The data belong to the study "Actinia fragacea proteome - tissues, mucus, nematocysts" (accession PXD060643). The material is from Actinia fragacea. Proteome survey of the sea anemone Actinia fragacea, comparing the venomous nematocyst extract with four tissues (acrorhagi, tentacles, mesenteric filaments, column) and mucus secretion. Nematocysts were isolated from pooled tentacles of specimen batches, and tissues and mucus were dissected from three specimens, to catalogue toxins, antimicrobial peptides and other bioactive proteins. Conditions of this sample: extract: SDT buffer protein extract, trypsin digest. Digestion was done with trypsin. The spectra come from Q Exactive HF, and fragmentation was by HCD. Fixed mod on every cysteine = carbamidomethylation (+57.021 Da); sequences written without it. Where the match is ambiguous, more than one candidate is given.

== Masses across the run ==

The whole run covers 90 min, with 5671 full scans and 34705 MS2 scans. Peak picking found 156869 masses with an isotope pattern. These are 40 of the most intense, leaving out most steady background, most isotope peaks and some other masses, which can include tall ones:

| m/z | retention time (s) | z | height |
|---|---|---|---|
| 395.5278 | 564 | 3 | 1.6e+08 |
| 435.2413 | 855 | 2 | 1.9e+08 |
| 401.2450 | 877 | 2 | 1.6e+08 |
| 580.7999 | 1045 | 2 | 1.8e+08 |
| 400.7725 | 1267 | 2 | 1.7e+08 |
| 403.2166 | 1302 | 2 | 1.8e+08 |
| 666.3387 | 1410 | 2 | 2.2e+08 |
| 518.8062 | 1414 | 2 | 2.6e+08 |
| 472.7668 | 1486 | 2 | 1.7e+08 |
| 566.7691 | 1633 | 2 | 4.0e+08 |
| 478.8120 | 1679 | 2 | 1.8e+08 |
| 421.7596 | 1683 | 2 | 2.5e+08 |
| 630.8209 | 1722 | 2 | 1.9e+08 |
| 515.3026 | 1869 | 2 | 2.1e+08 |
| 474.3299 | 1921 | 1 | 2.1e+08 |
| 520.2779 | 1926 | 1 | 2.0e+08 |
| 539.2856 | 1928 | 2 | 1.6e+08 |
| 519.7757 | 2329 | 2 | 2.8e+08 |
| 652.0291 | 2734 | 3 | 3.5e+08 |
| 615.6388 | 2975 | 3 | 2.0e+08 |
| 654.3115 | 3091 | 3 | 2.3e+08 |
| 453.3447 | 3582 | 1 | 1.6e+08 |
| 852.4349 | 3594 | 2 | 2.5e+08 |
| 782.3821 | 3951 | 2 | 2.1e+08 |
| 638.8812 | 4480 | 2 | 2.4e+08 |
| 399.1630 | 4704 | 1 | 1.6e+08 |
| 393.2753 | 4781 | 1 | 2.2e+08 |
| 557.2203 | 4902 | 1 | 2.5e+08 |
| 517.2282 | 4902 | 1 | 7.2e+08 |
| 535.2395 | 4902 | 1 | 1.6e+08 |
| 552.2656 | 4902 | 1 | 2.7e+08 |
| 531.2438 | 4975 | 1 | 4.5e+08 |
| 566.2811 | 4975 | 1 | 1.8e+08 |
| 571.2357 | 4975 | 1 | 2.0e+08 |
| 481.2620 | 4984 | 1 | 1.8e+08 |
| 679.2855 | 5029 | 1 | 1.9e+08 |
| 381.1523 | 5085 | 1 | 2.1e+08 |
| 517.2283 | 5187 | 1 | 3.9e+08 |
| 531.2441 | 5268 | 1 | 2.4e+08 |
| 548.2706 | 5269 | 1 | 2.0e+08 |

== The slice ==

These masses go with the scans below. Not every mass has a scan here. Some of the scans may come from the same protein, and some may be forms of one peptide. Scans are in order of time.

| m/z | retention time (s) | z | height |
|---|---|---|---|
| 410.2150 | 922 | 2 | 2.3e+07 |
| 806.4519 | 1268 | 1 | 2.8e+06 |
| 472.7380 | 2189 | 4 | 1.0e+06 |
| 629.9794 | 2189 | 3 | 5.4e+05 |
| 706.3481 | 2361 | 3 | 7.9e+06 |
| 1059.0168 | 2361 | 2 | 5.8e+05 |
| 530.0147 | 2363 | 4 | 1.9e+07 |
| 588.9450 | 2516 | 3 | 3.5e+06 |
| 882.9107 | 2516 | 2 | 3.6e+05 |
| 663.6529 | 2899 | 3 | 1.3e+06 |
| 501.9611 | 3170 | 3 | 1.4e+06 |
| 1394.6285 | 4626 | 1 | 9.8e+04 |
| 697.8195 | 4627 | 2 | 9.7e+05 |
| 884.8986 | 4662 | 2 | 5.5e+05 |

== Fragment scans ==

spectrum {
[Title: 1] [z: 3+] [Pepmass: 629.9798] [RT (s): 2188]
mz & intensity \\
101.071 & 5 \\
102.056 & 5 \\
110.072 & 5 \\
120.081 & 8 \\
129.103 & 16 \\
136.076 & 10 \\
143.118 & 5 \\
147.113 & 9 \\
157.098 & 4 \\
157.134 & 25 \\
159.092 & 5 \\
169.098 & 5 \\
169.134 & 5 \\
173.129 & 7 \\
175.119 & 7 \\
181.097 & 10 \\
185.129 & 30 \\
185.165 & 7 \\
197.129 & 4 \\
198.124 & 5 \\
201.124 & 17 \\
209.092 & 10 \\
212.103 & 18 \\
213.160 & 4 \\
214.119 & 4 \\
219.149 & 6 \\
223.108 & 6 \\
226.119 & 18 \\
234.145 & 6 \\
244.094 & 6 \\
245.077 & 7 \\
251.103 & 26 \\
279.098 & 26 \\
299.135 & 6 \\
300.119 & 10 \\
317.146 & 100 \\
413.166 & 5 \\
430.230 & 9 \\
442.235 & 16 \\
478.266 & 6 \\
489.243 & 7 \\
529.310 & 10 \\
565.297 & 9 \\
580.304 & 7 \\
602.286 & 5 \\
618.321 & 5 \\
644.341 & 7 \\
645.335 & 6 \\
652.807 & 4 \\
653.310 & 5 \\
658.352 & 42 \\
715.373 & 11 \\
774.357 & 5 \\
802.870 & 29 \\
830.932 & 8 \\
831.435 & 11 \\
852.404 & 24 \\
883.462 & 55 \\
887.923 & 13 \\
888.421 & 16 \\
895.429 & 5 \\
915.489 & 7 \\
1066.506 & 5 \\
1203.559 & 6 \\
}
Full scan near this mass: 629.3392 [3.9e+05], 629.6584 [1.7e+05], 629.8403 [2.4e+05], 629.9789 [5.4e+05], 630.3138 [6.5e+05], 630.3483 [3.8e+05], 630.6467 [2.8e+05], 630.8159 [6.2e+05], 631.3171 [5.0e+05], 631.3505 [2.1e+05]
What each peak is: 147.113 is y1+ +K | 234.145 is y2+ +S | 478.266 is y4+ +PF | 565.297 is y5+ +S | 1066.506 is y9+ | 1203.559 is y10+ +H | 602.286 is y10++ | 652.807 is y11++ +T | 774.357 is y13++ +GW | 802.870 is y14++ +G | 852.404 is y15++ +V | 887.923 is y16++ +A | 185.129 is b2+ +IA | 129.103 is y1-H2O+ | 653.310 is b12-H2O++ | 157.134 is a2+ | 214.119 is int(VGG) | 300.119 is int(DSP) | 102.056 is E immonium | 110.072 is H immonium | 120.081 is F immonium | 159.092 is W immonium | 888.421 is y16++ M+1
Proposed peptide: IAVGGWTHEEKDSPFSK, very strong

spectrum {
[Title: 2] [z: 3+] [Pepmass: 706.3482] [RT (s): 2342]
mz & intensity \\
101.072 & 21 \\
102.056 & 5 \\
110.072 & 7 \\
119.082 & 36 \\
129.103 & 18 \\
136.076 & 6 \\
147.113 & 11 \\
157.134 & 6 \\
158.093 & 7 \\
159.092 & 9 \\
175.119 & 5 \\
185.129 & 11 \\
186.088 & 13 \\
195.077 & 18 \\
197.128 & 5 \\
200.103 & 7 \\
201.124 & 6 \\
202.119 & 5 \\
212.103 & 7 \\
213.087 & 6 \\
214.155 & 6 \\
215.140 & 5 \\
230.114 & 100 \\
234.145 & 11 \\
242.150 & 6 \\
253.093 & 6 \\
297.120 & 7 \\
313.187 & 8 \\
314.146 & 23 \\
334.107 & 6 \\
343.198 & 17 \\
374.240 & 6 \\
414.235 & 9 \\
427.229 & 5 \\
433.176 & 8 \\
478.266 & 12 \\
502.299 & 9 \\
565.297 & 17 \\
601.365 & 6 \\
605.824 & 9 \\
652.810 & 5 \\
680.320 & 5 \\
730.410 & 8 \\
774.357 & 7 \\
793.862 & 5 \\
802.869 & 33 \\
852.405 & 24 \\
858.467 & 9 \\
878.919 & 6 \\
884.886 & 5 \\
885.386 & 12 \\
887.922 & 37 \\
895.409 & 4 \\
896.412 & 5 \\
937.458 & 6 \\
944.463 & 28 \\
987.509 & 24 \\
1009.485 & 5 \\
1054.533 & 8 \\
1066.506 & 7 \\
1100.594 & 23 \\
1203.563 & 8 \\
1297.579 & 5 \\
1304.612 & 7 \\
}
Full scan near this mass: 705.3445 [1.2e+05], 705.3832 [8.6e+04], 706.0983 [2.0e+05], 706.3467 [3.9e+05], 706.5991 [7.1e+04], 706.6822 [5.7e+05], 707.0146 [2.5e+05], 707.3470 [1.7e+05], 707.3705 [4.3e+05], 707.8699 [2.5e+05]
Relative to scan 1, this peptide measures about 229.11 Da heavier. Recurring here: scan 1's y5+, y9+, y10+, y11++, y13++, y14++, y15++ and y16++. Shifted by that mass: scan 1's b2+ to 414.235 (b4+ here).
What each peak is: 147.113 is y1+ +K | 234.145 is y2+ +S | 478.266 is y4+ +PF | 565.297 is y5+ +S | 680.320 is y6+ +D | 937.458 is y8+ +EK | 1066.506 is y9+ +E | 1203.563 is y10+ +H | 1304.612 is y11+ +T | 652.810 is y11++ | 774.357 is y13++ +GW | 802.869 is y14++ +G | 852.405 is y15++ +V | 887.922 is y16++ +A | 944.463 is y17++ +I | 230.114 is b2+ +TQ | 343.198 is b3+ +I | 414.235 is b4+ +A | 129.103 is y1-H2O+ | 793.862 is y14-H2O++ | 878.919 is y16-H2O++ | 212.103 is b2-H2O+ | 213.087 is b2-NH3+ | 202.119 is a2+ | 157.134 is int(IA-CO) | 185.129 is int(IA) | 214.155 is int(QI-CO) | 242.150 is int(QI) | 313.187 is int(QIA) | 101.072 is Q immonium | 102.056 is E immonium | 110.072 is H immonium | 159.092 is W immonium
Proposed peptide: TQIAVGGWTHEEKDSPFSK, very strong

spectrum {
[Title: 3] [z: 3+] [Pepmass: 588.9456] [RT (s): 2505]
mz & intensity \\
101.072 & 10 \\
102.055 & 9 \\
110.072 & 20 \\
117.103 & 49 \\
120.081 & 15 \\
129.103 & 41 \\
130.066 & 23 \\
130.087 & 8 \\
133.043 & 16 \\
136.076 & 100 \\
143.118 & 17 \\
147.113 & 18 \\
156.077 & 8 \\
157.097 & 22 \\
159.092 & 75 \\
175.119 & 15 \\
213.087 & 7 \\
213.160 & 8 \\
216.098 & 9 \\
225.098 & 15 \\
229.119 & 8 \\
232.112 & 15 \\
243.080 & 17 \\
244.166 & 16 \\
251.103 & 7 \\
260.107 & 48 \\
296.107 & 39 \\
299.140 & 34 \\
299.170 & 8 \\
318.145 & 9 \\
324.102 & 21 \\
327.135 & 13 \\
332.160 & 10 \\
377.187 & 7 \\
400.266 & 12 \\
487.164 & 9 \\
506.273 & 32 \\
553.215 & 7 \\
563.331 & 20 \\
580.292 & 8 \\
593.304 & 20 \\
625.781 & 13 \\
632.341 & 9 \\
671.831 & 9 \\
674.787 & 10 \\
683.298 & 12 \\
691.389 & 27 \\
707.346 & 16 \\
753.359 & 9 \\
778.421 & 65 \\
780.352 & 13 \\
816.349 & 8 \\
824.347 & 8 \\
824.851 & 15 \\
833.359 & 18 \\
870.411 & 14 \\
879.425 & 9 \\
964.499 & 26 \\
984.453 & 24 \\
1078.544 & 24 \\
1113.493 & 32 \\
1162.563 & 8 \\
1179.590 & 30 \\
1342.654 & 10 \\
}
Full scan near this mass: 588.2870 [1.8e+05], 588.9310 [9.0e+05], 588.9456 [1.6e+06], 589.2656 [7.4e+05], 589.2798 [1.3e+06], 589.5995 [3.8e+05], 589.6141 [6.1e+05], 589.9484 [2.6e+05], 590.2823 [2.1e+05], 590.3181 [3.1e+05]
What each peak is: 147.113 is y1+ +K | 244.166 is y2+ +P | 400.266 is y3+ +R | 563.331 is y4+ +Y | 691.389 is y5+ +Q | 778.421 is y6+ +S | 964.499 is y7+ +W | 1078.544 is y8+ +N | 1179.590 is y9+ +T | 1342.654 is y10+ +Y | 671.831 is y10++ | 753.359 is y11++ +Y | 260.107 is b2+ +VC | 129.103 is y1-H2O+ | 130.087 is y1-NH3+ | 1162.563 is y9-NH3+ | 232.112 is a2+ | 216.098 is int(TN) | 296.107 is int(CY-CO) | 299.140 is int(YY-CO) | 324.102 is int(CY) | 327.135 is int(YY) | 487.164 is int(CYY) | 101.072 is Q immonium | 133.043 is C(cam) immonium | 136.076 is Y immonium | 159.092 is W immonium
Proposed peptide: VCYYTNWSQYRPK, very strong

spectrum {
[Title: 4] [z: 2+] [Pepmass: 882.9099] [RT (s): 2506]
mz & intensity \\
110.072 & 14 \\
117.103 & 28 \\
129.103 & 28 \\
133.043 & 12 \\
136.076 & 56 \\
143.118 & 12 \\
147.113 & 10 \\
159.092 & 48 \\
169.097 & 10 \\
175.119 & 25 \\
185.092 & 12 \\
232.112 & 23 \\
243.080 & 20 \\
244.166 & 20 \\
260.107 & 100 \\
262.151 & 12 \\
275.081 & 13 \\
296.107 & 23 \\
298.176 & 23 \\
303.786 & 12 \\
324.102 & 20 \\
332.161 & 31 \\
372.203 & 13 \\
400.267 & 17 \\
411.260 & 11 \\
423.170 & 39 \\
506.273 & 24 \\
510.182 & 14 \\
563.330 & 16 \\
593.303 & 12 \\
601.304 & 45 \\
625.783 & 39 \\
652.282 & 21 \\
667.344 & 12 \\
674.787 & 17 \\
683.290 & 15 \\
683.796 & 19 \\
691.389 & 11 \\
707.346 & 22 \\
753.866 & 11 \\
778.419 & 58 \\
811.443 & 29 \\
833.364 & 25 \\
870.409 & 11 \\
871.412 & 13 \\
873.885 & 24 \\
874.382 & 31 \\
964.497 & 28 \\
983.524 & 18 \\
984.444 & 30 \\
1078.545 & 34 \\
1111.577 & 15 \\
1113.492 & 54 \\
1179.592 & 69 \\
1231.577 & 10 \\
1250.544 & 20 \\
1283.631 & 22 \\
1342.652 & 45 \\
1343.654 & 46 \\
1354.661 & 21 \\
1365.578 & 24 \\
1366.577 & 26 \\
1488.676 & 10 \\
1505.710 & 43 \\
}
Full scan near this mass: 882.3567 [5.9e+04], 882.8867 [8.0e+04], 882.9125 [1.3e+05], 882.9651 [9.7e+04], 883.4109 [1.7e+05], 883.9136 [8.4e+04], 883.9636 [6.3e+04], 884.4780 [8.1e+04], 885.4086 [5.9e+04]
The same neutral mass as scan 3, in a different charge state and at about the same time. Recurring here: scan 3's y3+, y4+, y5+, y6+, y7+, y8+, y9+ and y10+.
What each peak is: 147.113 is y1+ +K | 244.166 is y2+ +P | 400.267 is y3+ +R | 563.330 is y4+ +Y | 691.389 is y5+ +Q | 778.419 is y6+ +S | 964.497 is y7+ +W | 1078.545 is y8+ +N | 1179.592 is y9+ +T | 1342.652 is y10+ +Y | 1505.710 is y11+ +Y | 260.107 is b2+ +VC | 423.170 is b3+ +Y | 129.103 is y1-H2O+ | 232.112 is a2+ | 296.107 is int(CY-CO) | 324.102 is int(CY) | 133.043 is C(cam) immonium | 136.076 is Y immonium | 159.092 is W immonium | 1343.654 is y10+ M+1
Proposed peptide: VCYYTNWSQYRPK, very strong
Apparently also in the isolation window: SPLLAGDQTAPIPNSQR (2+), giving 175.119 is y1+ | 185.092 is b2+ | 298.176 is b3+ | 411.260 is b4+ | 601.304 is y5+ | 811.443 is y7+ | 983.524 is y9+ | 1283.631 is y12+

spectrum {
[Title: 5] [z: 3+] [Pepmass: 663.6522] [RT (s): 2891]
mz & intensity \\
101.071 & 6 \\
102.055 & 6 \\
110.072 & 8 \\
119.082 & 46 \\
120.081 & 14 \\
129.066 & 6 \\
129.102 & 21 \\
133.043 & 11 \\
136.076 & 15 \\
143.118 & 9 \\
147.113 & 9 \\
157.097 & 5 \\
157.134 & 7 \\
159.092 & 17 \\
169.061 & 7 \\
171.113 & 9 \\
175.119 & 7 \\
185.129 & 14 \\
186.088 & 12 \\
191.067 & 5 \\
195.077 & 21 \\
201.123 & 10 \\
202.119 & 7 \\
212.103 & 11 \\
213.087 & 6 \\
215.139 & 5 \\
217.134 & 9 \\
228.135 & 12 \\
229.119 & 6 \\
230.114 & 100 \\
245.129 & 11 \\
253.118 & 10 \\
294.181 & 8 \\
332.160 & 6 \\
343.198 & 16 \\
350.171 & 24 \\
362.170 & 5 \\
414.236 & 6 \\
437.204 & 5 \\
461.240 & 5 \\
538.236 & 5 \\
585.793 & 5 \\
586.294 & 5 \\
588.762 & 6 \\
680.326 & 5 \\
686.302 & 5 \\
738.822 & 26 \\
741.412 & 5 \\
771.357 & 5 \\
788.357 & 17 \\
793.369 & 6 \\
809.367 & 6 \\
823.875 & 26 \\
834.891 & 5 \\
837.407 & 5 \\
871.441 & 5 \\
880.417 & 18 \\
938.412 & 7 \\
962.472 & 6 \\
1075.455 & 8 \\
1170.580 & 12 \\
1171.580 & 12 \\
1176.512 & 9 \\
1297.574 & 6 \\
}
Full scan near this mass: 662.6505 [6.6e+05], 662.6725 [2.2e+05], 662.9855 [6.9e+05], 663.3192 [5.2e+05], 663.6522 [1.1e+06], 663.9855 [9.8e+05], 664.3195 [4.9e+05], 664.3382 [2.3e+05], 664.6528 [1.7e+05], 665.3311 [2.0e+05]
Relative to scan 2, the neutral mass is about 128.09 Da lighter. The peaks in common include that scan's b2+, b3+ and b4+. Shifted by that mass: that scan's y4+ to 350.171 (y3+ here), y5+ to 437.204 (y4+ here), y8+ to 809.367 (y7+ here), y9+ to 938.412 (y8+ here), y11+ to 1176.512 (y10+ here).
What each peak is: 253.118 is y2+ +FS | 350.171 is y3+ +P | 437.204 is y4+ +S | 680.326 is y6+ +KD | 809.367 is y7+ +E | 938.412 is y8+ +E | 538.236 is y9++ +H | 1176.512 is y10+ +T | 588.762 is y10++ | 738.822 is y13++ +GGW | 788.357 is y14++ +V | 823.875 is y15++ +A | 880.417 is y16++ +I | 230.114 is b2+ +TQ | 343.198 is b3+ +I | 414.236 is b4+ +A | 332.160 is y3-H2O+ | 212.103 is b2-H2O+ | 213.087 is b2-NH3+ | 202.119 is a2+ | 129.102 is int(VG-CO) | 143.118 is int(AV-CO) | 157.097 is int(VG) | 157.134 is int(IA-CO) | 171.113 is int(AV) | 185.129 is int(IA) | 217.134 is int(PF-CO) | 228.135 is int(AVG) | 245.129 is int(PF) | 101.071 is Q immonium | 102.055 is E immonium | 110.072 is H immonium | 120.081 is F immonium | 159.092 is W immonium
Proposed peptide: TQIAVGGWTHEEKDSPFS, very strong

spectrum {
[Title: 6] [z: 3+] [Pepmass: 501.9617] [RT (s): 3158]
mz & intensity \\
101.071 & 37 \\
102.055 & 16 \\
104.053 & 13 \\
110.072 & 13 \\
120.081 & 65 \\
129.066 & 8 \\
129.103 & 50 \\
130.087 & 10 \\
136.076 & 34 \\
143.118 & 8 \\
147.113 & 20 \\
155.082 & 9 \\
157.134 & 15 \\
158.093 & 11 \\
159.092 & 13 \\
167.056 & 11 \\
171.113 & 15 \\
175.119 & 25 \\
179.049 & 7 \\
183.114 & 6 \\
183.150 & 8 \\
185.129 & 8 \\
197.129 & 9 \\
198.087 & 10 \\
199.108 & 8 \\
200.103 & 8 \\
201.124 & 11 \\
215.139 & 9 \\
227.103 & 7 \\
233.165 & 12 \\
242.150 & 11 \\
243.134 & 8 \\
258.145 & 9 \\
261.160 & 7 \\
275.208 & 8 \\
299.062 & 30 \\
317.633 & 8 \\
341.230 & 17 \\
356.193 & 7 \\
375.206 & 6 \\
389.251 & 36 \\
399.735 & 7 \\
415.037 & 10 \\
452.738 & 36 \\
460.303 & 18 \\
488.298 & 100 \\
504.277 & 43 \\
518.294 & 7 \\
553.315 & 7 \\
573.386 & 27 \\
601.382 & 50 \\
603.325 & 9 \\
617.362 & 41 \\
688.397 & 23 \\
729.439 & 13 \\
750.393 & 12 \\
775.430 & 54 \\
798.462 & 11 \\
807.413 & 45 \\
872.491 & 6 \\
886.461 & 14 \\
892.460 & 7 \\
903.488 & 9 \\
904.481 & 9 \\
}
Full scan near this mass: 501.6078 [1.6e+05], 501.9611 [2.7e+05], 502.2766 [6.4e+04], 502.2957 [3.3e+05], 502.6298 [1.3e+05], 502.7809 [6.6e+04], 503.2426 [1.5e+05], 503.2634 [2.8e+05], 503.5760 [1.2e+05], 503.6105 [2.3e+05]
What each peak is: 175.119 is y1+ +R | 389.251 is y3+ +TL | 504.277 is y4+ +D | 617.362 is y5+ +I | 688.397 is y6+ +A | 775.430 is y7+ +S | 903.488 is y8+ +Q | 341.230 is b3+ +RAI | 488.298 is b4+ +F | 601.382 is b5+ +I | 729.439 is b6+ +Q | 158.093 is y1-NH3+ | 886.461 is y8-NH3+ | 798.462 is b7-H2O+ | 399.735 is b7-H2O++ | 460.303 is a4+ | 573.386 is a5+ | 157.134 is int(AI-CO) | 185.129 is int(AI) | 197.129 is int(TL-H2O) | 215.139 is int(TL) | 233.165 is int(IF-CO) | 242.150 is int(IQ) | 261.160 is int(IF) | 101.071 is Q immonium | 120.081 is F immonium
Proposed peptide: RAIFIQSAIDTLR, very strong

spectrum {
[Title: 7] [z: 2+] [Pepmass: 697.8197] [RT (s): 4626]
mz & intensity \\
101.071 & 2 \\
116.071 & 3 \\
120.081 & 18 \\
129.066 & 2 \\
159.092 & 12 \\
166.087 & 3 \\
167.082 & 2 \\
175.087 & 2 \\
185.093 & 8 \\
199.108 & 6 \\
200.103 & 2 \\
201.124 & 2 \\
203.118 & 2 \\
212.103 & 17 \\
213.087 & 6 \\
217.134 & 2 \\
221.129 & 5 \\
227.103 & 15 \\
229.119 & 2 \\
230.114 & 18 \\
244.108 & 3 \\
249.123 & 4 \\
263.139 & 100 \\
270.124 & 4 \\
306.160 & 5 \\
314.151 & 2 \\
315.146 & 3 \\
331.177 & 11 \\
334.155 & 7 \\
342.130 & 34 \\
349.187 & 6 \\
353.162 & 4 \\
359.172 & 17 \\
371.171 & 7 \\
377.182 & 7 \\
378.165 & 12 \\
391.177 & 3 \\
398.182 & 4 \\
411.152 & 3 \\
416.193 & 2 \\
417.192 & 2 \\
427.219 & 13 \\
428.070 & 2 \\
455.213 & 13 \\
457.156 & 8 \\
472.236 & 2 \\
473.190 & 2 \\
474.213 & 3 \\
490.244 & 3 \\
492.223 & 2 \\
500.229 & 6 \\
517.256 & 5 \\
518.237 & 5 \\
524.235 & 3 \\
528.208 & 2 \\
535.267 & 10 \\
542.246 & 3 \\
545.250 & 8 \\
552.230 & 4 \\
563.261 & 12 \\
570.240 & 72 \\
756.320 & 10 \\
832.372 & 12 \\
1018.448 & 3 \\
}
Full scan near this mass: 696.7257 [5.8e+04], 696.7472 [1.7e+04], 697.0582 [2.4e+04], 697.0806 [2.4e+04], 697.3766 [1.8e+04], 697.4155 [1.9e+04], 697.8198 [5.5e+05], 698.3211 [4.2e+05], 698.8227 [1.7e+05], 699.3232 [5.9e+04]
What each peak is: 166.087 is y1+ +F | 263.139 is y2+ +P | 378.165 is y3+ +D | 832.372 is y7+ | 1018.448 is y8+ +W | 129.066 is b2+ +GA | 230.114 is b3+ +T | 377.182 is b4+ +F | 563.261 is b5+ +W | 212.103 is b3-H2O+ | 359.172 is b4-H2O+ | 545.250 is b5-H2O+ | 101.071 is a2+ | 349.187 is a4+ | 535.267 is a5+ | 185.093 is int(DP-CO) | 199.108 is int(PE-CO) | 201.124 is int(DI-CO) | 213.087 is int(DP) | 221.129 is int(TF-CO) | 227.103 is int(PE) | 229.119 is int(DI) | 249.123 is int(TF) | 306.160 is int(FW-CO) | 334.155 is int(FW) | 342.130 is int(PED) | 455.213 is int(PEDI) | 473.190 is int(EDID) | 528.208 is int(WPED) | 570.240 is int(PEDID) | 120.081 is F immonium | 159.092 is W immonium
Proposed peptide: GATFWPEDIDPF, very strong

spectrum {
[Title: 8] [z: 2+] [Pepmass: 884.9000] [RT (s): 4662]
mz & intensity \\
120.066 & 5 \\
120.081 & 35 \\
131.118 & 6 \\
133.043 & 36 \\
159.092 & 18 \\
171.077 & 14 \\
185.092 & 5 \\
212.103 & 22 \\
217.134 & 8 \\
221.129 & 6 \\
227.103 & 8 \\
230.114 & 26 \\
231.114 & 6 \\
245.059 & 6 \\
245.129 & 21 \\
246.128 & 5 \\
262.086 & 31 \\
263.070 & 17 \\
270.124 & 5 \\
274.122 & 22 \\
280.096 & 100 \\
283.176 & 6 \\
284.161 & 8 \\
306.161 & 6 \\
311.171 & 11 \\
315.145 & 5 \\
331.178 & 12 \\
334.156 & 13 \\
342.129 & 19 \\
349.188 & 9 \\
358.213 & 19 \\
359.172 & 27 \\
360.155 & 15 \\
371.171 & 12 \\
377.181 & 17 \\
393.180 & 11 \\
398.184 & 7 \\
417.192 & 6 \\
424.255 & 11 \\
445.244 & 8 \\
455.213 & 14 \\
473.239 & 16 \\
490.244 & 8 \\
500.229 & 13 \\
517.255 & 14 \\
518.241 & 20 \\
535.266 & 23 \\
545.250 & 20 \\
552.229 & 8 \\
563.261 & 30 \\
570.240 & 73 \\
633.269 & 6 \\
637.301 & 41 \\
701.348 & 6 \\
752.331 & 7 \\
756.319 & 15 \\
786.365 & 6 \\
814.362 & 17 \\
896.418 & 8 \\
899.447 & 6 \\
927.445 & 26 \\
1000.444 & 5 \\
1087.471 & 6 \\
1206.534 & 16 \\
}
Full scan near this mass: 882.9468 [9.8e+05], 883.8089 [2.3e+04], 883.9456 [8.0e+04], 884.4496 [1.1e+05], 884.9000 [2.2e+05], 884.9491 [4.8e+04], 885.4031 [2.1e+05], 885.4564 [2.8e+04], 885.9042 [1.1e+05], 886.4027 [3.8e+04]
Relative to scan 7, the neutral mass is about 374.16 Da heavier. Recurring here: scan 7's b3+, b4+ and b5+. Shifted by that mass: that scan's y2+ to 637.301 (y5+ here), y3+ to 752.331 (y6+ here), y7+ to 1206.534 (y10+ here).
What each peak is: 120.066 is y1+ +T | 280.096 is y2+ +C | 393.180 is y3+ +L | 637.301 is y5+ +PF | 752.331 is y6+ +D | 1206.534 is y10+ | 230.114 is b3+ +GAT | 377.181 is b4+ +F | 563.261 is b5+ +W | 262.086 is y2-H2O+ | 212.103 is b3-H2O+ | 359.172 is b4-H2O+ | 545.250 is b5-H2O+ | 349.188 is a4+ | 535.266 is a5+ | 342.129 is int(PED) | 358.213 is int(PFL) | 360.155 is int(DPF) | 455.213 is int(PEDI) | 473.239 is int(IDPF) | 518.241 is int(PFLC) | 570.240 is int(PEDID) | 120.081 is F immonium | 133.043 is C(cam) immonium | 159.092 is W immonium | 231.114 is b3+ M+1
Proposed peptide: GATFWPEDIDPFLCT, very strong

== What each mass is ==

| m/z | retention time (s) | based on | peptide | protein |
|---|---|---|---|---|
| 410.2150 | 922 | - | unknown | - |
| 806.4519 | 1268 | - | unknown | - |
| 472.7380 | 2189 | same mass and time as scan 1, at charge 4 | IAVGGWTHEEKDSPFSK | Acidic mammalian chitinase-like (A0A6P8IZG9) |
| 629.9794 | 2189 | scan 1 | IAVGGWTHEEKDSPFSK | Acidic mammalian chitinase-like (A0A6P8IZG9) |
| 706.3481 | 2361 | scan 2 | TQIAVGGWTHEEKDSPFSK | Acidic mammalian chitinase-like (A0A6P8IZG9) |
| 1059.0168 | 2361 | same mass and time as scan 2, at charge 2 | TQIAVGGWTHEEKDSPFSK | Acidic mammalian chitinase-like (A0A6P8IZG9) |
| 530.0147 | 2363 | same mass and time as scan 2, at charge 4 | TQIAVGGWTHEEKDSPFSK | Acidic mammalian chitinase-like (A0A6P8IZG9) |
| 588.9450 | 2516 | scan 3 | VCYYTNWSQYRPK | Acidic mammalian chitinase-like (A0A6P8IZG9) |
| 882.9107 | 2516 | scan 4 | VCYYTNWSQYRPK | Acidic mammalian chitinase-like (A0A6P8IZG9) |
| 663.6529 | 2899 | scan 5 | TQIAVGGWTHEEKDSPFS | Acidic mammalian chitinase-like (A0A6P8IZG9) |
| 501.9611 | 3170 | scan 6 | RAIFIQSAIDTLR | Acidic mammalian chitinase-like (A0A6P8IZG9) |
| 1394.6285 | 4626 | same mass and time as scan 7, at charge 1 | GATFWPEDIDPF | Acidic mammalian chitinase-like (A0A6P8IZG9) |
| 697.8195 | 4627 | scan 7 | GATFWPEDIDPF | Acidic mammalian chitinase-like (A0A6P8IZG9) |
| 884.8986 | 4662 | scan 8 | GATFWPEDIDPFLCT | Acidic mammalian chitinase-like (A0A6P8IZG9) |

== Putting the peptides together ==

- Scans 1, 2, 3, 4, 5, 6, 7 and 8: 7 peptides of Acidic mammalian chitinase-like (LOC116305530, A0A6P8IZG9, Actinia tenebrosa). These scans cover residues 23-50, 92-110 and 118-130 of its 757 residues.